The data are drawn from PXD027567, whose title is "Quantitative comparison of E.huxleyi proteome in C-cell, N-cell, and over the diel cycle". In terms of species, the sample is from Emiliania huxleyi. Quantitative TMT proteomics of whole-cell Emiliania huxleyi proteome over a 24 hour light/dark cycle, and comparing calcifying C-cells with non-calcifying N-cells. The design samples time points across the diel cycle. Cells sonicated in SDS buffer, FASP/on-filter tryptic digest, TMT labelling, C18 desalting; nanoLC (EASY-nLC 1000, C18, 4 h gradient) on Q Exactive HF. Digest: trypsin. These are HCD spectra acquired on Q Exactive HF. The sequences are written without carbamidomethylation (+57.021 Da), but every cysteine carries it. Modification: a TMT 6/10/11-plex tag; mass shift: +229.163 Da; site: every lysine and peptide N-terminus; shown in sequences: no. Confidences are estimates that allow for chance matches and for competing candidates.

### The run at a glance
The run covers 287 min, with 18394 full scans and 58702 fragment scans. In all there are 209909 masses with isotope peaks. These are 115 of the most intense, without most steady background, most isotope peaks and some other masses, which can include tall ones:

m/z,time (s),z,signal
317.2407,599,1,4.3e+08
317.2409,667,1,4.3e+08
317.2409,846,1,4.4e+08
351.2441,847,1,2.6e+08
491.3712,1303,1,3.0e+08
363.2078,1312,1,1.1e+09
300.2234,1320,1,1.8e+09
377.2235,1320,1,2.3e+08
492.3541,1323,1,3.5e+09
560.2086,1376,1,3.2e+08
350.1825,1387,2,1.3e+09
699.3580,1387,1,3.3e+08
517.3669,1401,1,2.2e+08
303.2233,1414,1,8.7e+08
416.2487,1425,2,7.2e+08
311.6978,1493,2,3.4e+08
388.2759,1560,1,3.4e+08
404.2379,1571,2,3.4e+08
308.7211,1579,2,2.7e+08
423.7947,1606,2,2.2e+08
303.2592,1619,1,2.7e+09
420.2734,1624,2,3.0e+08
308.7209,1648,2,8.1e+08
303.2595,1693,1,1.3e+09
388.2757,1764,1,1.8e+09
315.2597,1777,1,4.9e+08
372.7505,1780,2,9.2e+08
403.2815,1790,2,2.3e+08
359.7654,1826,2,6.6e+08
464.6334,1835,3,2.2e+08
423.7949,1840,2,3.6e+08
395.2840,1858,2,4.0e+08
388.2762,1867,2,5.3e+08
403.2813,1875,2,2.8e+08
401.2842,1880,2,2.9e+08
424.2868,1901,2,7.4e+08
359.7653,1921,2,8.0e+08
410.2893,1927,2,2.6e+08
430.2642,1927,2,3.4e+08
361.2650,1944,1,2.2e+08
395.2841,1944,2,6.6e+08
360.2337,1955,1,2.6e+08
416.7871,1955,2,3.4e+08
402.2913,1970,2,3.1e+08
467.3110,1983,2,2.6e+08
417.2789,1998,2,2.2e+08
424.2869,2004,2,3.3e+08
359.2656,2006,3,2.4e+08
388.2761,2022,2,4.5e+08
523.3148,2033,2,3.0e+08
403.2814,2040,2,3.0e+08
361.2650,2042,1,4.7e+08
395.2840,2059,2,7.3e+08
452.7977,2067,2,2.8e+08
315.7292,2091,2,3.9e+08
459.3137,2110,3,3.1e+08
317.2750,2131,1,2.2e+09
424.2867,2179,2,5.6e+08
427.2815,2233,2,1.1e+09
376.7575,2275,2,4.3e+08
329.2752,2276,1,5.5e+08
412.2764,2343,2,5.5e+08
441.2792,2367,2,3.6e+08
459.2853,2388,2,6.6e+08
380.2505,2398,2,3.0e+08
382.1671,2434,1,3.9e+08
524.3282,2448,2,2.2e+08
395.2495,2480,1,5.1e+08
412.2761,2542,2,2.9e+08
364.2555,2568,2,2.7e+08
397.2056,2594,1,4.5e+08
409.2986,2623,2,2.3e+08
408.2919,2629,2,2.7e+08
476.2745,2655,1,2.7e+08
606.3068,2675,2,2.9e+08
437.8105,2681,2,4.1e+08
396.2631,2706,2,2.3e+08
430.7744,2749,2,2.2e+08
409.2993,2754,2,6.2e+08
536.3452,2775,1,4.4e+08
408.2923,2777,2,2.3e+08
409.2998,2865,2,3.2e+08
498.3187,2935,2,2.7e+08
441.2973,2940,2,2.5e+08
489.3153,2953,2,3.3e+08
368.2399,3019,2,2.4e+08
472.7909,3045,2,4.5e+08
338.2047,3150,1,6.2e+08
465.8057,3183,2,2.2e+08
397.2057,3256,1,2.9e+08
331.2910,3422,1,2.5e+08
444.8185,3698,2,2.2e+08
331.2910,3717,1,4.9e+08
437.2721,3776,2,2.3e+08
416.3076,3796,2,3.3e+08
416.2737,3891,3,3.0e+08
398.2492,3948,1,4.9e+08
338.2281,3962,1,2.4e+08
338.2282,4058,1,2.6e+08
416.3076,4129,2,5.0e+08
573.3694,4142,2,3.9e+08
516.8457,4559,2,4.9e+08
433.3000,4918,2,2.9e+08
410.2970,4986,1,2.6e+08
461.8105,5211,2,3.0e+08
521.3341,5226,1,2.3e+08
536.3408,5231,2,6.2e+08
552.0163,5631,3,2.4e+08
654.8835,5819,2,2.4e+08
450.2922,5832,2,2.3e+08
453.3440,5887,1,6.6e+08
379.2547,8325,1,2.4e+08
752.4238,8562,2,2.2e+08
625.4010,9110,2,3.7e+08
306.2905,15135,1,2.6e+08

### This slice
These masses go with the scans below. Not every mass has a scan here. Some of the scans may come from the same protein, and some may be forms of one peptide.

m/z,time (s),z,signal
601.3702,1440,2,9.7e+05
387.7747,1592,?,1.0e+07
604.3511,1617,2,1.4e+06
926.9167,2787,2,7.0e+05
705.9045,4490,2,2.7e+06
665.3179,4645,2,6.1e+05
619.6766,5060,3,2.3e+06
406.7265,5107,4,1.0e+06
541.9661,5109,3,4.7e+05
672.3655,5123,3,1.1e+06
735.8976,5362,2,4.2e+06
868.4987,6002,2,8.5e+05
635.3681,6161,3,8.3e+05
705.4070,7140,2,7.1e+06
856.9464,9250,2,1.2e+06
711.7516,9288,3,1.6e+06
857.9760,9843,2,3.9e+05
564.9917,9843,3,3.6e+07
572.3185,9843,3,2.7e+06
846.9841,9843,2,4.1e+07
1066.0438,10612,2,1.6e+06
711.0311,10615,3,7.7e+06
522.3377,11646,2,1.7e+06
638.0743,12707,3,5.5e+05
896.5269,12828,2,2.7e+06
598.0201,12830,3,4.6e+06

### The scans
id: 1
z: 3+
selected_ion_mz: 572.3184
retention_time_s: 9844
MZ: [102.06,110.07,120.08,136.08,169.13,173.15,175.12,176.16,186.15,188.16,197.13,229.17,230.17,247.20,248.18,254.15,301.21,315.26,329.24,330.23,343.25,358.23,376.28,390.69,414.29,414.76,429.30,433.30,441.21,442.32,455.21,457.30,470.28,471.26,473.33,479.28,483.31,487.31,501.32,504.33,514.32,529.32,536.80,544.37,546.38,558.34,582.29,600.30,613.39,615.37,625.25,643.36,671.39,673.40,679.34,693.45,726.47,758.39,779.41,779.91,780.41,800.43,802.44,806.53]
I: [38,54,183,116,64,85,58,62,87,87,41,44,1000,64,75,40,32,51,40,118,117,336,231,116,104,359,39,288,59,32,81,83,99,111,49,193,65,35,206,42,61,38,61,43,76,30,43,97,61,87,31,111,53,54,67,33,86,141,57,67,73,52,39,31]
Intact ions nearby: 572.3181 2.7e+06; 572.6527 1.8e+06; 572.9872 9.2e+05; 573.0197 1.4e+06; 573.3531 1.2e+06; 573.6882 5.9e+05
What each peak is: {"y1": 376.28, "y2": 433.30, "y3": 546.38, "y4": 693.45, "y5": 806.53, "y6++": 479.28, "y7++": 536.80, "b1": 358.23, "b2": 457.30, "b3": 514.32, "b4": 643.36, "b5": 758.39, "y6-H2O++": 470.28, "a1": 330.23, "a2": 429.30, "a4": 615.37, "Imm-E": 102.06, "Imm-F": 120.08, "cleaved tag": 230.17}
What it could be:
- QVGEDELFLGK + a sodium ion in place of a proton (+21.982 Da) (site open) (probable, 90%)
Source protein: Light harvesting protein (Lhcf62, R1F987)

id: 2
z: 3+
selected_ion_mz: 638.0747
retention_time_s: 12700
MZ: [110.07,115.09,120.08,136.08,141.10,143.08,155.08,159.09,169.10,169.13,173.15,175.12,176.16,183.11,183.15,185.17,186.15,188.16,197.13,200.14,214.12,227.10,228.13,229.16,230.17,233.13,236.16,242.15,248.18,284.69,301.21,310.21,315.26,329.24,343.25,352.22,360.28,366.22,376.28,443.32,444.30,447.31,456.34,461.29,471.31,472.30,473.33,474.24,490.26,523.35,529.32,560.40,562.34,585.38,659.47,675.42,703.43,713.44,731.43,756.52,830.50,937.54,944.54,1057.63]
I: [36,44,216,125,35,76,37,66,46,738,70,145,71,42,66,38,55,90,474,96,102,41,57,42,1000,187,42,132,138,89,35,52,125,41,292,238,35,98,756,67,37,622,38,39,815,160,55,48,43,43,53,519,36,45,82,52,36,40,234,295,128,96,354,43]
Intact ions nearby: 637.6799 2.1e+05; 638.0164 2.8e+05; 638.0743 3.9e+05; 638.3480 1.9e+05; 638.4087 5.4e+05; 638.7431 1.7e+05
What each peak is: {"y1": 376.28, "y2": 447.31, "y3": 560.40, "y4": 659.47, "y5": 756.52, "b1": 343.25, "b2": 471.31, "b4": 731.43, "b5": 830.50, "b6": 944.54, "b7": 1057.63, "a1": 315.26, "a2": 443.32, "a4": 703.43, "int(VP-CO)": 169.13, "int(VP)": 197.13, "int(NI-CO)": 200.14, "int(VN)": 214.12, "int(NI)": 228.13, "int(IVP)": 310.21, "int(PYVN)": 474.24, "Imm-Y": 136.08, "cleaved tag": 230.17}
What it could be:
- LQPYVNIVPVIAK (secure, 99%)
Source protein: Septin-type G domain-containing protein (EMIHUDRAFT_441766, R1FB66)

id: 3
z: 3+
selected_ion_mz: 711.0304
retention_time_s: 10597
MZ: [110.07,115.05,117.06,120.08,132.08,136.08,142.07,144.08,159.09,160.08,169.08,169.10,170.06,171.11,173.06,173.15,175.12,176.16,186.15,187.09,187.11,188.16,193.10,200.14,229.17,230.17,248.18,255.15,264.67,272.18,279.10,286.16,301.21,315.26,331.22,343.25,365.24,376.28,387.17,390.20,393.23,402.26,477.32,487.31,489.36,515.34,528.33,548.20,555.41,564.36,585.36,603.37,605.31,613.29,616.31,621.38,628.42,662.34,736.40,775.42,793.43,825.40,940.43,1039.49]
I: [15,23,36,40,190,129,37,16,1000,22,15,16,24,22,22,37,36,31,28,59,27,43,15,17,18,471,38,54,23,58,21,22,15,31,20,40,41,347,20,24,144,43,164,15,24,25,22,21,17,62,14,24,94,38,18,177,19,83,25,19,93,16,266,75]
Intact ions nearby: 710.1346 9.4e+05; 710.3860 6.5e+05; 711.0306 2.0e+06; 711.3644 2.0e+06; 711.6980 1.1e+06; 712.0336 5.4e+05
What each peak is: {"y1": 376.28, "y2": 477.32, "y3": 564.36, "y4": 621.38, "y5": 736.40, "y6": 793.43, "b1": 393.23, "b3": 605.31, "b4": 662.34, "b5": 825.40, "b6": 940.43, "b7": 1039.49, "y4-H2O": 603.37, "y6-H2O": 775.42, "a1": 365.24, "int(LG)": 171.11, "int(DG)": 173.06, "int(YD)": 279.10, "int(VW)": 286.16, "int(PDGYD)": 548.20, "Imm-Y": 136.08, "Imm-W": 159.09, "cleaved tag": 230.17}
What it could be:
- YPDGYDVWLGDGSTK (secure, 99%)
Source protein: Light harvesting protein (Lhcf62, R1F987)

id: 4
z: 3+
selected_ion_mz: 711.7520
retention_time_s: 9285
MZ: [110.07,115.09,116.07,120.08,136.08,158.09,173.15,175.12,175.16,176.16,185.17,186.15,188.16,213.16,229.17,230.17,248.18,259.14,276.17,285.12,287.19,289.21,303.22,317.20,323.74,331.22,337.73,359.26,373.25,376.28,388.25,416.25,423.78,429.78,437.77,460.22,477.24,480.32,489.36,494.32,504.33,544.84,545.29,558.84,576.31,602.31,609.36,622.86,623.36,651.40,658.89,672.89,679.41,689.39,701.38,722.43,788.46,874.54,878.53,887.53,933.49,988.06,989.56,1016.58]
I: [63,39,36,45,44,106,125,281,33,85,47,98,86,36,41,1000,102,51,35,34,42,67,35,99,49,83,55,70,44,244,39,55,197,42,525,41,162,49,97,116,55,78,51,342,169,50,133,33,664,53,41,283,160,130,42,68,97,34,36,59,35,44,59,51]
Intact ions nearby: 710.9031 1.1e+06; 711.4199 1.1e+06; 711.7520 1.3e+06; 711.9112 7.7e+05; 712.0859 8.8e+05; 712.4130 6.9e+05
What each peak is: -
What it could be: unidentified
Part of the spectrum fits: WEGVAFGAK (2+, m/z 711.91): y1 376.28, y3 504.33, b2 545.29, b3 602.31, y4 651.40, b4 701.38, y7 878.53

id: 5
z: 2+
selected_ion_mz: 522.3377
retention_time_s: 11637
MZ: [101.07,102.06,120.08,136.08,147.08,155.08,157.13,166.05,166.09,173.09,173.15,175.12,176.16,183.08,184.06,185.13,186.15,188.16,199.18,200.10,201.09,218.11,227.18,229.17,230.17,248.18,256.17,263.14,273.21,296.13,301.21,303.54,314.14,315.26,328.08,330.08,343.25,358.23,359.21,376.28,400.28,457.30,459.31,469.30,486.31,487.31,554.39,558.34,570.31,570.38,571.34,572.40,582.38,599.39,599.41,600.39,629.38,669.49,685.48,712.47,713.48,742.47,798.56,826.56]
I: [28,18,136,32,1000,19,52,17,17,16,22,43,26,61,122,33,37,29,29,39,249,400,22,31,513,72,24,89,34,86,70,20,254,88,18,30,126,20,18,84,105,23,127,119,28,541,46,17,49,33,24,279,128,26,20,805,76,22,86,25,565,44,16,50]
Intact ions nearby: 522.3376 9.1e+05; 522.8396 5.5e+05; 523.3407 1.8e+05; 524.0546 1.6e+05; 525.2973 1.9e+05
What each peak is: -
What it could be: unidentified

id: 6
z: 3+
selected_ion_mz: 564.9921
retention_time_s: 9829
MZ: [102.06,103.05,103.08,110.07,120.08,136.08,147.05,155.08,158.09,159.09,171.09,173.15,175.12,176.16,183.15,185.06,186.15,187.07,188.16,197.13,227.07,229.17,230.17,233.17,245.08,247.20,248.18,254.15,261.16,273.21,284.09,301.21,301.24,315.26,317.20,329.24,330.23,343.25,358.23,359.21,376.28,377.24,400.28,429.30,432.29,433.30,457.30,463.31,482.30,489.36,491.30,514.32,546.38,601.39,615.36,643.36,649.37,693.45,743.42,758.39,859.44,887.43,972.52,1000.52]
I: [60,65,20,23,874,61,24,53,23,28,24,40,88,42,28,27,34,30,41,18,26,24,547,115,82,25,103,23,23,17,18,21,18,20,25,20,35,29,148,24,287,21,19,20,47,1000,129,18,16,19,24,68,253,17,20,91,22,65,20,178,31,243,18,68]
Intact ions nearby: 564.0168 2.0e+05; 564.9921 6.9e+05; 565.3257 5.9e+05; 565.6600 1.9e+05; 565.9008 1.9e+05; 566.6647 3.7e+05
Relative to scan 1, this peptide measures about 21.98 Da lighter. The peaks in common include scan 1's b2, b3, b4, b5, y1, y2, y3 and y4.
What each peak is: {"y1": 376.28, "y2": 433.30, "y3": 546.38, "y4": 693.45, "b1": 358.23, "b2": 457.30, "b3": 514.32, "b4": 643.36, "b5": 758.39, "b6": 887.43, "b7": 1000.52, "a1": 330.23, "a2": 429.30, "a4": 615.36, "a6": 859.44, "a7": 972.52, "int(GE)": 187.07, "int(ED-H2O)": 227.07, "int(LF-CO)": 233.17, "int(ED)": 245.08, "int(LF)": 261.16, "Imm-E": 102.06, "Imm-F": 120.08, "cleaved tag": 230.17}
What it could be:
- QVGEDELFLGK (secure, 99%)
Source protein: Light harvesting protein (Lhcf62, R1F987)

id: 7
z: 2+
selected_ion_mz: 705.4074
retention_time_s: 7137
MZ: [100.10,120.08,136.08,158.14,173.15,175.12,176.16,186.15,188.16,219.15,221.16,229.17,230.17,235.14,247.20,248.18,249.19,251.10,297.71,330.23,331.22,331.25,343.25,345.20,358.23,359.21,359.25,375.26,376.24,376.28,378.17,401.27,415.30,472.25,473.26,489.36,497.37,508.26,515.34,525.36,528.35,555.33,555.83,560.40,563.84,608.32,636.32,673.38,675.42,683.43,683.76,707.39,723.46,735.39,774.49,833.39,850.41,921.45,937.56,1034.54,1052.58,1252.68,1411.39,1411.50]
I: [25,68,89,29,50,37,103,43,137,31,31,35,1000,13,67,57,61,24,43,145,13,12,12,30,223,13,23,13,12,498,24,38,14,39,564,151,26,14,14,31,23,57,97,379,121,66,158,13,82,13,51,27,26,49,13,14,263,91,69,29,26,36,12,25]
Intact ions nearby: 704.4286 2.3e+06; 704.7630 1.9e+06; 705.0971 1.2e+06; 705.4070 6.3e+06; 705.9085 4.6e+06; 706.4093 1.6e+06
What each peak is: {"y1": 376.28, "y2": 489.36, "y3": 560.40, "y4": 675.42, "y5": 774.49, "y6": 937.56, "y7": 1052.58, "b1": 358.23, "b2": 473.26, "b3": 636.32, "b4": 735.39, "b5": 850.41, "b6": 921.45, "b7": 1034.54, "y1-NH3": 359.25, "b5-NH3": 833.39, "a1": 330.23, "a3": 608.32, "a4": 707.39, "int(DYV)": 378.17, "Imm-Y": 136.08, "cleaved tag": 230.17}
What it could be:
- QDYVDALK (secure, 99%)
Source protein: Uncharacterized protein (EMIHUDRAFT_421474, R1FN20)

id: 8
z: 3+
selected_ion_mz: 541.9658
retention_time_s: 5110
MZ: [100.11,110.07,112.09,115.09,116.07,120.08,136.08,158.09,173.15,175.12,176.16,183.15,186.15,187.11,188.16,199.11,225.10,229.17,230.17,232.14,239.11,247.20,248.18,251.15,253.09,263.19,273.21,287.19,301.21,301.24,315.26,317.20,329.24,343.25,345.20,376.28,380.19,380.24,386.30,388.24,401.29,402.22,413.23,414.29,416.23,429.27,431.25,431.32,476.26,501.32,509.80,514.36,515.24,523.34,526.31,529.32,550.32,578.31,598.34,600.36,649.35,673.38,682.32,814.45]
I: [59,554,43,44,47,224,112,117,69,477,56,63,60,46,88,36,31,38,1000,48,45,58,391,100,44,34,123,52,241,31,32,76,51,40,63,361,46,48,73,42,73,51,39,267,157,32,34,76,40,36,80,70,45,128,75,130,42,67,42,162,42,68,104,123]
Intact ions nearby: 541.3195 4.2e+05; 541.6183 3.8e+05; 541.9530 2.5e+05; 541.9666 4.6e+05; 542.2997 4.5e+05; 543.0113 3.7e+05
What each peak is: {"y1": 175.12, "y3": 413.23, "y4": 526.31, "y5": 673.38, "b1": 287.19, "b2": 416.23, "b3": 529.32, "b4": 600.36, "b6": 814.45, "b7++": 476.26, "y1-NH3": 158.09, "a2": 388.24, "a3": 501.32, "Imm-H": 110.07, "Imm-R-NH3": 112.09, "Imm-F": 120.08, "cleaved tag": 230.17}
What it could be:
- GEIAVDHFITHR (secure, 99%)
Source protein: S-(hydroxymethyl)glutathione dehydrogenase (EHUX00137_LOCUS25406, A0A7S3SRC1)

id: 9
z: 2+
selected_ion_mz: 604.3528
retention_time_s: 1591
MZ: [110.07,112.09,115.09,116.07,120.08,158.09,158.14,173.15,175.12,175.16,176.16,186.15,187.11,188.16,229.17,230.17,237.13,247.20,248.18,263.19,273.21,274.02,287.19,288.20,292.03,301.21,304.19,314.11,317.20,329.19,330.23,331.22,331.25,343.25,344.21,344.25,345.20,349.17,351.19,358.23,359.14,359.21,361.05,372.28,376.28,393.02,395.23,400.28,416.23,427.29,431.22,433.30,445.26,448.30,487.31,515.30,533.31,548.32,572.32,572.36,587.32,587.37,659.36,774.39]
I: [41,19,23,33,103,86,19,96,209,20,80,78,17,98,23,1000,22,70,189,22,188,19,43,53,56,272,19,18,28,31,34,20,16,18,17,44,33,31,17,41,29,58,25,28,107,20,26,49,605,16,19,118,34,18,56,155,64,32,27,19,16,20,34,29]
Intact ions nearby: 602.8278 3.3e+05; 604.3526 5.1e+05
What each peak is: -
What it could be: no reliable match

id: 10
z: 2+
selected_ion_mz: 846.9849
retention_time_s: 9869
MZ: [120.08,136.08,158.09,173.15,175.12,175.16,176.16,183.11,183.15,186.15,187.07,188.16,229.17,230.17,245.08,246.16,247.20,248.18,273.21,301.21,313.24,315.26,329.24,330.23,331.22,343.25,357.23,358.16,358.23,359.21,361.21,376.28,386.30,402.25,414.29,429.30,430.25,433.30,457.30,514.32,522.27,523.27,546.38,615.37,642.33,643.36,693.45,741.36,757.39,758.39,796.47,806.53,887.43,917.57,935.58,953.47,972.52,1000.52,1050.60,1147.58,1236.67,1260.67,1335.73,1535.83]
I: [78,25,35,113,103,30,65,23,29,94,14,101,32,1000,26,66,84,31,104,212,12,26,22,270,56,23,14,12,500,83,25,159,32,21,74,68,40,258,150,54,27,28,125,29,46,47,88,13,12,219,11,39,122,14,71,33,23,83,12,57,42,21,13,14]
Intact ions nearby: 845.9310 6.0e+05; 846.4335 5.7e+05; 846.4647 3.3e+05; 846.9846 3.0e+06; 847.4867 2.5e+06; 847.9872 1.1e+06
Same neutral mass as scan 6, in a different charge state. Shared peaks include that scan's b4, b5, b6, b7, y1, y2, y3 and y4.
What each peak is: {"y1": 376.28, "y2": 433.30, "y3": 546.38, "y4": 693.45, "y5": 806.53, "y6": 935.58, "y7": 1050.60, "y9": 1236.67, "y10": 1335.73, "b1": 358.23, "b2": 457.30, "b3": 514.32, "b4": 643.36, "b5": 758.39, "b6": 887.43, "b7": 1000.52, "b8": 1147.58, "b9": 1260.67, "y6-H2O": 917.57, "b5-NH3": 741.36, "a1": 330.23, "a2": 429.30, "a4": 615.37, "a7": 972.52, "int(GE)": 187.07, "int(ED)": 245.08, "int(DEL)": 358.16, "Imm-F": 120.08, "cleaved tag": 230.17}
What it could be:
- QVGEDELFLGK (secure, 99%)
Source protein: Light harvesting protein (Lhcf62, R1F987)

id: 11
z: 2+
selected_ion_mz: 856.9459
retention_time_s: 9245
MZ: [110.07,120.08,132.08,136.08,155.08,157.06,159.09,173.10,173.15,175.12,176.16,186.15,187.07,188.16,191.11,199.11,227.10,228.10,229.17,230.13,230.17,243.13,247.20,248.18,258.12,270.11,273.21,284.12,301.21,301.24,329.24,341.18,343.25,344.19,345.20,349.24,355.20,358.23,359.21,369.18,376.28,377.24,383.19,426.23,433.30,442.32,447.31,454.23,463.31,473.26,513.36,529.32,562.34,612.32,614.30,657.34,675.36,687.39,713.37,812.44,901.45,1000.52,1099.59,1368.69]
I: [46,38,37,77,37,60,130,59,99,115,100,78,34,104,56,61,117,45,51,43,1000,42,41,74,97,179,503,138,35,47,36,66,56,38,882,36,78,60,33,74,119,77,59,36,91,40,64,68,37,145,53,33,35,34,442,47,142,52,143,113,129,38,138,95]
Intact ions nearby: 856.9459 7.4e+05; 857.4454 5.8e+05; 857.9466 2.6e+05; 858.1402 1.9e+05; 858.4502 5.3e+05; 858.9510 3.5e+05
What each peak is: {"y1": 175.12, "y6": 675.36, "y8": 901.45, "y9": 1000.52, "y10": 1099.59, "y13": 1368.69, "b1": 345.20, "b4": 614.30, "b5": 713.37, "b6": 812.44, "int(PGD)": 270.11, "int(PEG)": 284.12, "int(PGDV)": 369.18, "int(VPEG)": 383.19, "int(PEGVA)": 454.23, "Imm-W": 159.09, "cleaved tag": 230.17}
What it could be:
- DPGDVVPEGVAW(ox)AR (outside chance, 35%)
Source protein: Light harvesting protein (Lhcf62, R1F987), if the peptide is right

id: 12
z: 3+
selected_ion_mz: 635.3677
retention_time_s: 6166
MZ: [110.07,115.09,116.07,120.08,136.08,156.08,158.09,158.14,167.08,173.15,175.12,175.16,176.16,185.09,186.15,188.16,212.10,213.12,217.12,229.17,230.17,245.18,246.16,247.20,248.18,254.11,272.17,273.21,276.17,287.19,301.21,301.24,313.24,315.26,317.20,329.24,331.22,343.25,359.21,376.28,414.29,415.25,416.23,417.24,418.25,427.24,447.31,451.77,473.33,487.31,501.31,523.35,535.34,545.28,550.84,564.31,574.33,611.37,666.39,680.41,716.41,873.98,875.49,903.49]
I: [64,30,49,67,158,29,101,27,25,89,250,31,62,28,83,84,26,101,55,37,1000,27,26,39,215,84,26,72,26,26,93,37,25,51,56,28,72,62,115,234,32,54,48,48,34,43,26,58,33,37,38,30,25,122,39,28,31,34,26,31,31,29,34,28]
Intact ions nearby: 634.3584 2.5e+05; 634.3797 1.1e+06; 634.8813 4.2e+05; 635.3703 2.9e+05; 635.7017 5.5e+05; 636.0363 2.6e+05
What each peak is: -
What it could be: no reliable match

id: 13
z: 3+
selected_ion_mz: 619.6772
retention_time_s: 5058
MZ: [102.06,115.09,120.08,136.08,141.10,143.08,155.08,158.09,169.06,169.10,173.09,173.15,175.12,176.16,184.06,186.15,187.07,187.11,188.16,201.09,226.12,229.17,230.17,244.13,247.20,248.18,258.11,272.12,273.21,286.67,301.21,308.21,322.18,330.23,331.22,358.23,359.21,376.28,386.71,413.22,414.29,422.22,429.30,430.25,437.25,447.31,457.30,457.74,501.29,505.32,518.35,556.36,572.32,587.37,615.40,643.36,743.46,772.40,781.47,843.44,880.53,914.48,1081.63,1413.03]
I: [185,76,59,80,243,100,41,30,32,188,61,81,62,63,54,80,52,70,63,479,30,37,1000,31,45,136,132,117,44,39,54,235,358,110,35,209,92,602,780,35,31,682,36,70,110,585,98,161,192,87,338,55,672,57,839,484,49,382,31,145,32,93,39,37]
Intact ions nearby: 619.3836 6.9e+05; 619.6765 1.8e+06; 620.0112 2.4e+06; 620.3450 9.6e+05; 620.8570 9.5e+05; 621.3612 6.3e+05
What each peak is: {"y1": 376.28, "y2": 447.31, "y3": 518.35, "y4": 615.40, "y4++": 308.21, "y6": 743.46, "b1": 359.21, "b2": 430.25, "b3": 501.29, "b4": 572.32, "b5": 643.36, "b6": 772.40, "b7": 843.44, "b8": 914.48, "y2-H2O": 429.30, "a1": 331.22, "int(AA-CO)": 115.09, "int(AP-CO)": 141.10, "int(AA)": 143.08, "int(EG-H2O)": 169.06, "int(AP)": 169.10, "int(AE-CO)": 173.09, "int(EG)": 187.07, "int(AE)": 201.09, "int(GAP)": 226.12, "int(AEG)": 258.11, "int(AAE)": 272.12, "Imm-E": 102.06, "cleaved tag": 230.17}
What it could be:
- EAAAAEAAAEGAPAAK (secure, 99%)
Source protein: Uncharacterized protein (EMIHUDRAFT_359472, R1D6M5)

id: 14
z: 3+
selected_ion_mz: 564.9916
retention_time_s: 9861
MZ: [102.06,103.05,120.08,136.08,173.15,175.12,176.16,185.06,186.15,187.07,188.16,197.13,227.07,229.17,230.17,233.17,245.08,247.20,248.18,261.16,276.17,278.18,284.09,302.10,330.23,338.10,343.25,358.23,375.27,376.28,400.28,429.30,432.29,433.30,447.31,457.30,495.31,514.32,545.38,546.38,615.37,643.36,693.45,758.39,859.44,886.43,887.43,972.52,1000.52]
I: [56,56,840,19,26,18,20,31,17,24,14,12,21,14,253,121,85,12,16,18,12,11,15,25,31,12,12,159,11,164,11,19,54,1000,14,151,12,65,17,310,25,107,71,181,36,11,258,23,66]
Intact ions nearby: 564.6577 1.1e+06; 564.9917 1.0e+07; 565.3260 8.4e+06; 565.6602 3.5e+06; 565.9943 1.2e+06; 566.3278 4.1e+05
The same precursor as scan 6. The peaks in common include that scan's b4, b5, b6, b7, y1, y2, y3 and y4.
What each peak is: {"y1": 376.28, "y2": 433.30, "y3": 546.38, "y4": 693.45, "b1": 358.23, "b2": 457.30, "b3": 514.32, "b4": 643.36, "b5": 758.39, "b6": 887.43, "b7": 1000.52, "a1": 330.23, "a2": 429.30, "a4": 615.37, "a6": 859.44, "a7": 972.52, "int(GE)": 187.07, "int(ED-H2O)": 227.07, "int(LF-CO)": 233.17, "int(ED)": 245.08, "int(LF)": 261.16, "int(GED-H2O)": 284.09, "int(GED)": 302.10, "Imm-E": 102.06, "Imm-F": 120.08, "cleaved tag": 230.17}
What it could be:
- QVGEDELFLGK (secure, 99%)
Source protein: Light harvesting protein (Lhcf62, R1F987)

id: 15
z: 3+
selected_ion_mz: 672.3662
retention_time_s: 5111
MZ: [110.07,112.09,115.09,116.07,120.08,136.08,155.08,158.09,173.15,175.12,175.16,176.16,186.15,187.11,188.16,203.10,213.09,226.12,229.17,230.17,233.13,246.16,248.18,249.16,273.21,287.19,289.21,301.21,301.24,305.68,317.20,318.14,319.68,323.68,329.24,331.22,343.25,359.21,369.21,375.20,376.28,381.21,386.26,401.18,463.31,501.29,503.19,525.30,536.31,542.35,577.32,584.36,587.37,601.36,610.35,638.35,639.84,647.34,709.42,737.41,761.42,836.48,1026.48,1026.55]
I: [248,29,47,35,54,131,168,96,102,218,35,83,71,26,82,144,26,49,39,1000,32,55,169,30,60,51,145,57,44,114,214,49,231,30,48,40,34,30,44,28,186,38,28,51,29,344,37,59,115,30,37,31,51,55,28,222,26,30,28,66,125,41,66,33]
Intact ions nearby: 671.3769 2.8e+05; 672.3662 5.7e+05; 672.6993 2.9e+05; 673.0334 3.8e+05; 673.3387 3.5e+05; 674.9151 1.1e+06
What each peak is: {"y1": 376.28, "y2": 536.31, "y4": 761.42, "y4++": 381.21, "y9++": 639.84, "b1": 329.24, "b2": 386.26, "b3": 501.29, "b4": 638.35, "b4++": 319.68, "b5": 737.41, "b5++": 369.21, "b6": 836.48, "b9++": 577.32, "y3-NH3": 647.34, "a1": 301.24, "a4": 610.35, "a5": 709.42, "int(PGY)": 318.14, "Imm-H": 110.07, "Imm-Y": 136.08, "cleaved tag": 230.17}
What it could be:
- VGDHVVPGYTPQCK (secure, 99%)
Source protein: S-(hydroxymethyl)glutathione dehydrogenase (EHUX00137_LOCUS25406, A0A7S3SRC1)

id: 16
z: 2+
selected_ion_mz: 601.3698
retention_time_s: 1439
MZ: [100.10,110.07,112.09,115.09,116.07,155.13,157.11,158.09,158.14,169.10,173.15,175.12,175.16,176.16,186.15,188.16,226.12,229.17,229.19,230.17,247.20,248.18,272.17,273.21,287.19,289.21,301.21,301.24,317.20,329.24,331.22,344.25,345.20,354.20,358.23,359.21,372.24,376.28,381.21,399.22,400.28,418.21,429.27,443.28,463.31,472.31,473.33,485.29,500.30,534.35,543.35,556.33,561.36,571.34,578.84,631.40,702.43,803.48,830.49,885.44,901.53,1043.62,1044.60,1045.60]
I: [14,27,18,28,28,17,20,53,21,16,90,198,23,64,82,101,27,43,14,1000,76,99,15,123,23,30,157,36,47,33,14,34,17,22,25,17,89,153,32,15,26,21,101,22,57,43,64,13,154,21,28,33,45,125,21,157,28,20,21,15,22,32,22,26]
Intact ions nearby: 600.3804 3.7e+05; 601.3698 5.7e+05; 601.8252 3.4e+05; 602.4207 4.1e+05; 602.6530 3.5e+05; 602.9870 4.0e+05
What each peak is: {"y1": 376.28, "y2": 463.31, "y3": 534.35, "y4": 631.40, "y5": 702.43, "y7": 830.49, "y8": 901.53, "b1": 301.21, "b2": 372.24, "b3": 429.27, "b4": 500.30, "b5": 571.34, "a1": 273.21, "a2": 344.25, "a4": 472.31, "a5": 543.35, "cleaved tag": 230.17}
What it could be:
- AAGAAPASK (secure, 99%)
Source protein: Uncharacterized protein (EMIHUDRAFT_359472, R1D6M5)

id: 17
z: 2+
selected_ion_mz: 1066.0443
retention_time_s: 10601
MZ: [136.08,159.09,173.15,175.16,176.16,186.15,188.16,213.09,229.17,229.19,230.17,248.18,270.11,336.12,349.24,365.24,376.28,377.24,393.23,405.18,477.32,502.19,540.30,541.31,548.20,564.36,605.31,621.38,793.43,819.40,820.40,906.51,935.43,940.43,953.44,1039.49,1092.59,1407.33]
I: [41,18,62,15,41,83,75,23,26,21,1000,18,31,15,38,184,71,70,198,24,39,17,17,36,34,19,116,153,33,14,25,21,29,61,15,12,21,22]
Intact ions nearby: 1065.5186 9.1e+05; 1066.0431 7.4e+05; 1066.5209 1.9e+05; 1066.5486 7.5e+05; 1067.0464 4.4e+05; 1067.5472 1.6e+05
The same neutral mass as scan 3, in a different charge state and at about the same time. Shared peaks include scan 3's b3, b6, b7, y1, y2, y3, y4 and y6.
What each peak is: {"y1": 376.28, "y2": 477.32, "y3": 564.36, "y4": 621.38, "y6": 793.43, "y7": 906.51, "y8": 1092.59, "b1": 393.23, "b3": 605.31, "b6": 940.43, "b7": 1039.49, "a1": 365.24, "int(PDG)": 270.11, "int(DGY)": 336.12, "int(PDGYD)": 548.20, "Imm-Y": 136.08, "Imm-W": 159.09, "cleaved tag": 230.17}
What it could be:
- YPDGYDVWLGDGSTK (secure, 99%)
Source protein: Light harvesting protein (Lhcf62, R1F987)

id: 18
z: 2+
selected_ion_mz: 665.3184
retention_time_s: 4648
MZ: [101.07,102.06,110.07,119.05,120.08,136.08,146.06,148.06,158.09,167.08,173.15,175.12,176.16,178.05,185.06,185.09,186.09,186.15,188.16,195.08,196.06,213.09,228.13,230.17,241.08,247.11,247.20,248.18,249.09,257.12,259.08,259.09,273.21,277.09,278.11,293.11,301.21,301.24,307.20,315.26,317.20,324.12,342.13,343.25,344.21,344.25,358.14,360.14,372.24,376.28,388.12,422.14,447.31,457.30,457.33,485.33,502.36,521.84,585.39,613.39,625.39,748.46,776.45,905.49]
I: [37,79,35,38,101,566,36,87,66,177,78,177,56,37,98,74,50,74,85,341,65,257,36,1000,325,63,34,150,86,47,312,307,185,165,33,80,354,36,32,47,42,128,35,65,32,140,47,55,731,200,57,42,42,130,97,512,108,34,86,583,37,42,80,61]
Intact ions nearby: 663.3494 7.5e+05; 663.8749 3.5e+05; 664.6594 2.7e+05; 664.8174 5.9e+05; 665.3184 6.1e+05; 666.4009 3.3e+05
What each peak is: {"y1": 148.06, "b1": 301.21, "b2": 372.24, "b3": 485.33, "b4": 613.39, "b5": 776.45, "b6": 905.49, "y2-H2O": 259.09, "y3-CH4SO": 360.14, "a1": 273.21, "a2": 344.25, "a3": 457.33, "a4": 585.39, "a5": 748.46, "Imm-Q": 101.07, "Imm-E": 102.06, "Imm-Y": 136.08, "cleaved tag": 230.17}
What it could be:
- AAIQYEM(ox)EE as its M+1 isotope (secure, 99%)
Source protein: Stress-response A/B barrel domain-containing protein (EMIHUDRAFT_232388, R1EVZ4)

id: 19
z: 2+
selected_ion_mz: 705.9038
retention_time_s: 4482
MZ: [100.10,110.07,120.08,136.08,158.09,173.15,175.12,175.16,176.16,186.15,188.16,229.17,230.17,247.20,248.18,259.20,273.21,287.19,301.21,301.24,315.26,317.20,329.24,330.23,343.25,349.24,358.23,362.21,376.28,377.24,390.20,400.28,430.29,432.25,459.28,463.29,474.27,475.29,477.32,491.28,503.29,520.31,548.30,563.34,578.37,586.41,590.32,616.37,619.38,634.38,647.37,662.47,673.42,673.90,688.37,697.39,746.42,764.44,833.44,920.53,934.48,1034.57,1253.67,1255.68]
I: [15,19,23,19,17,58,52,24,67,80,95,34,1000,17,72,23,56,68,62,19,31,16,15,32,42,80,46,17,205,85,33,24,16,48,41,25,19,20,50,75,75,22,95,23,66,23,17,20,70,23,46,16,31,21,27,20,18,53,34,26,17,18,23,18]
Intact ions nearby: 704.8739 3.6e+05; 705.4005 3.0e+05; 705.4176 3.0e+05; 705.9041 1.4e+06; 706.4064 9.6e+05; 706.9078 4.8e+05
What each peak is: {"y1": 376.28, "y2": 477.32, "y3": 578.37, "y5": 764.44, "y7": 920.53, "y8": 1034.57, "b1": 377.24, "b2": 491.28, "b3": 548.30, "b4": 647.37, "b6": 833.44, "b7": 934.48, "y5-H2O": 746.42, "a1": 349.24, "a2": 463.29, "a3": 520.31, "a4": 619.38, "prec-NH3++": 697.39, "Imm-F": 120.08, "cleaved tag": 230.17}
What it could be:
- FNGVGETTK (secure, 99%)
Source protein: S-(hydroxymethyl)glutathione dehydrogenase (EHUX00137_LOCUS25406, A0A7S3SRC1)

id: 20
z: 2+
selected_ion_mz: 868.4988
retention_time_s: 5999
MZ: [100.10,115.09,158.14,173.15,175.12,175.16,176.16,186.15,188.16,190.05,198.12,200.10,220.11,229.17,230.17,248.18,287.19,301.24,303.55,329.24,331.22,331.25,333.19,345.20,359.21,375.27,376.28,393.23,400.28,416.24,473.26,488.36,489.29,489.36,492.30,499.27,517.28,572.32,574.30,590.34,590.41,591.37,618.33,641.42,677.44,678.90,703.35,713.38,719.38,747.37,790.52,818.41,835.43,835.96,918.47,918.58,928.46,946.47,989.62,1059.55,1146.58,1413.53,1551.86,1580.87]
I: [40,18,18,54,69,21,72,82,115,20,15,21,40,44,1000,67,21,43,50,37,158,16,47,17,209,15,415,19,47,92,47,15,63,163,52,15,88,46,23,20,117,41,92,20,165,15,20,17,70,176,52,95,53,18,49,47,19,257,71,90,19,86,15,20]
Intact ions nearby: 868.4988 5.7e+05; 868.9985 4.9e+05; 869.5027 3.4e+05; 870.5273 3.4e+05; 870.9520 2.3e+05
What each peak is: {"y1": 376.28, "y2": 489.36, "y3": 590.41, "y4": 677.44, "y5": 790.52, "y6": 918.58, "y7": 989.62, "b1": 359.21, "b2": 416.24, "b3": 517.28, "b4": 618.33, "b5": 747.37, "b6": 818.41, "b7": 946.47, "b8": 1059.55, "b9": 1146.58, "b3-H2O": 499.27, "b7-H2O": 928.46, "a1": 331.22, "a3": 489.29, "a4": 590.34, "a5": 719.38, "a7": 918.47, "int(AQ)": 200.10, "cleaved tag": 230.17}
What it could be:
- EGTTEAQISTLK (secure, 99%)
Source protein: Stress-response A/B barrel domain-containing protein (EMIHUDRAFT_232388, R1EVZ4)

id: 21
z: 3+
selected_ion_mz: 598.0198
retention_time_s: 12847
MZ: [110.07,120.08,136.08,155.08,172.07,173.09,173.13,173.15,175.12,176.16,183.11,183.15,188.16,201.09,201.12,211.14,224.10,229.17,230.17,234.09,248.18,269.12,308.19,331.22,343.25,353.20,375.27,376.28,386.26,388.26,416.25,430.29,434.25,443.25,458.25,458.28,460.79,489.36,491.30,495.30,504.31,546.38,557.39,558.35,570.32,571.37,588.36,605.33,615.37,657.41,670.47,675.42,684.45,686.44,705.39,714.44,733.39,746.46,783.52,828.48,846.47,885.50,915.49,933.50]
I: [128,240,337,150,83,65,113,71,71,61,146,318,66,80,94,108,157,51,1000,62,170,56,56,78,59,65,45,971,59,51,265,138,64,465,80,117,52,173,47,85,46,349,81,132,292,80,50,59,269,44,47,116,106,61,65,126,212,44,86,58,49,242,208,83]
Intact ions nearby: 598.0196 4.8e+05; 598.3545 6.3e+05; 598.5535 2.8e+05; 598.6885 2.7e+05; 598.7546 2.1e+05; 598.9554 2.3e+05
What each peak is: {"y1": 376.28, "y2": 489.36, "y3": 546.38, "y4": 675.42, "y5": 746.46, "b1": 416.25, "b3": 570.32, "b4": 733.39, "b5": 846.47, "b6": 933.50, "y4-H2O": 657.41, "b6-H2O": 915.49, "a1": 388.26, "a4": 705.39, "Imm-Y": 136.08, "cleaved tag": 230.17}
What it could be:
- WPGYLSLAEGIK (secure, 99%)
Source protein: Light harvesting protein (Lhcf62, R1F987)

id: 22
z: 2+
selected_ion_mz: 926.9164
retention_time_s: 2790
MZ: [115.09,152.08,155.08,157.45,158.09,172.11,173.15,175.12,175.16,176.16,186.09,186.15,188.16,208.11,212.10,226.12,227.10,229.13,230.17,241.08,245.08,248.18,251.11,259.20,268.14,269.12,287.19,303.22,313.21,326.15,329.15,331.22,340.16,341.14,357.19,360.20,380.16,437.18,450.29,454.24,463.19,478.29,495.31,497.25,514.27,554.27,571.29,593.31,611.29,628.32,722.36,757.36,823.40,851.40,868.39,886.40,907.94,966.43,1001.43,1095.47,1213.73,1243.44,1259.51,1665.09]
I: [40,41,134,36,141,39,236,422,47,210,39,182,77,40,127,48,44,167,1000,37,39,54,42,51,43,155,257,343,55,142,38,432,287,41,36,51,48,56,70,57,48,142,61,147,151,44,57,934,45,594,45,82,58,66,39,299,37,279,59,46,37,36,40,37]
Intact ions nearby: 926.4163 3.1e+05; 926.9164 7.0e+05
What each peak is: -
What it could be: unassigned

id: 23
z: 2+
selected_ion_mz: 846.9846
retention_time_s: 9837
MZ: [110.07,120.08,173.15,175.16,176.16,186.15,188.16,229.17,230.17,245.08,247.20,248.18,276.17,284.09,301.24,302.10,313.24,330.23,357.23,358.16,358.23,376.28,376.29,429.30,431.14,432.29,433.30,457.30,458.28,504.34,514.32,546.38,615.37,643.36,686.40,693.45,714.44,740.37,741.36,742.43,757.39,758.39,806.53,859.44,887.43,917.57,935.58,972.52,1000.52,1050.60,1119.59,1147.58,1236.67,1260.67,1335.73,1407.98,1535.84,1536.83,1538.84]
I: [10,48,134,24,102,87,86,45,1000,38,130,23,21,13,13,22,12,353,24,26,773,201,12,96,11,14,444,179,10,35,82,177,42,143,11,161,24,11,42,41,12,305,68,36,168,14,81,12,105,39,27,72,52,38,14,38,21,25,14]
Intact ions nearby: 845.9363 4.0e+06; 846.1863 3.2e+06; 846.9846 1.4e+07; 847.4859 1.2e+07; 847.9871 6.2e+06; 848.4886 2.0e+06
Same neutral mass as scan 6, in a different charge state and at about the same time. Recurring here: that scan's b4, b5, b6, b7, y1, y2, y3 and y4.
What each peak is: {"y1": 376.28, "y2": 433.30, "y3": 546.38, "y4": 693.45, "y5": 806.53, "y6": 935.58, "y7": 1050.60, "y9": 1236.67, "y10": 1335.73, "b1": 358.23, "b2": 457.30, "b3": 514.32, "b4": 643.36, "b5": 758.39, "b6": 887.43, "b7": 1000.52, "b8": 1147.58, "b9": 1260.67, "y6-H2O": 917.57, "b5-H2O": 740.37, "b5-NH3": 741.36, "a1": 330.23, "a2": 429.30, "a4": 615.37, "a6": 859.44, "a7": 972.52, "a8": 1119.59, "int(ED)": 245.08, "int(GED-H2O)": 284.09, "int(GED)": 302.10, "int(DEL)": 358.16, "int(GEDE)": 431.14, "Imm-F": 120.08, "cleaved tag": 230.17}
What it could be:
- QVGEDELFLGK (secure, 99%)
Source protein: Light harvesting protein (Lhcf62, R1F987)

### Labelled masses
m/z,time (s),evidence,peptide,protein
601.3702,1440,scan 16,AAGAAPASK,Uncharacterized protein (R1D6M5)
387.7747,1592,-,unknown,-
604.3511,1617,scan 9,unknown,-
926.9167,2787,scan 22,unknown,-
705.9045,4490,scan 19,FNGVGETTK,S-(hydroxymethyl)glutathione dehydrogenase (A0A7S3SRC1)
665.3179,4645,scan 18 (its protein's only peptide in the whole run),AAIQYEM(ox)EE as its M+1 isotope,Stress-response A/B barrel domain-containing protein (R1EVZ4) (rests on one peptide)
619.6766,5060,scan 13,EAAAAEAAAEGAPAAK,Uncharacterized protein (R1D6M5)
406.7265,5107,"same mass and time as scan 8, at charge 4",GEIAVDHFITHR,S-(hydroxymethyl)glutathione dehydrogenase (A0A7S3SRC1)
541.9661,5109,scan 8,GEIAVDHFITHR,S-(hydroxymethyl)glutathione dehydrogenase (A0A7S3SRC1)
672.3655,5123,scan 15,VGDHVVPGYTPQCK,S-(hydroxymethyl)glutathione dehydrogenase (A0A7S3SRC1)
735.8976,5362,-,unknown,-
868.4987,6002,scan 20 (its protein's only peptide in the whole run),EGTTEAQISTLK,Stress-response A/B barrel domain-containing protein (R1EVZ4) (rests on one peptide)
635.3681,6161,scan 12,unknown,-
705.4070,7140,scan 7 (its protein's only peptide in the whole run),QDYVDALK,Uncharacterized protein (R1FN20) (rests on one peptide)
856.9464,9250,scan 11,DPGDVVPEGVAW(ox)AR (only a guess),"Lhcf62, if the peptide is right"
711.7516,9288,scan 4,unknown,-
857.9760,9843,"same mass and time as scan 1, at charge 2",QVGEDELFLGK with a sodium ion in place of a proton (+21.982 Da) (unlocalised),Lhcf62
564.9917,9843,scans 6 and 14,QVGEDELFLGK,Lhcf62
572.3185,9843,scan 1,"QVGEDELFLGK, carrying a sodium ion in place of a proton (+21.982 Da) at an undetermined site",Lhcf62
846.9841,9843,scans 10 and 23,QVGEDELFLGK,Lhcf62
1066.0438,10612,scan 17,YPDGYDVWLGDGSTK,Lhcf62
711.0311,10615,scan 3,YPDGYDVWLGDGSTK,Lhcf62
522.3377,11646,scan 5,unknown,-
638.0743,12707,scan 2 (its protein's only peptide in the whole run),LQPYVNIVPVIAK,Septin-type G domain-containing protein (R1FB66) (rests on one peptide)
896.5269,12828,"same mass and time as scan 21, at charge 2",WPGYLSLAEGIK,Lhcf62
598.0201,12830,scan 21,WPGYLSLAEGIK,Lhcf62

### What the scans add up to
- Scans 1, 3, 6, 10, 14, 17, 21 and 23: 3 peptides of Light harvesting protein (Lhcf62, R1F987). These scans cover residues 146-157 and 213-238 of its 277 residues. Scan 11 may belong here too.
- Scans 8, 15 and 19: 3 peptides of S-(hydroxymethyl)glutathione dehydrogenase (EHUX00137_LOCUS25406, A0A7S3SRC1). These scans cover residues 101-114 and 361-381 of its 399 residues.
- Scans 13 and 16: 2 peptides of Uncharacterized protein (EMIHUDRAFT_359472, R1D6M5). These scans cover residues 25-40 and 79-87 of its 100 residues.
- Scans 18 and 20: 2 peptides of Stress-response A/B barrel domain-containing protein (EMIHUDRAFT_232388, R1EVZ4). These scans cover residues 45-56 and 133-141 of its 141 residues.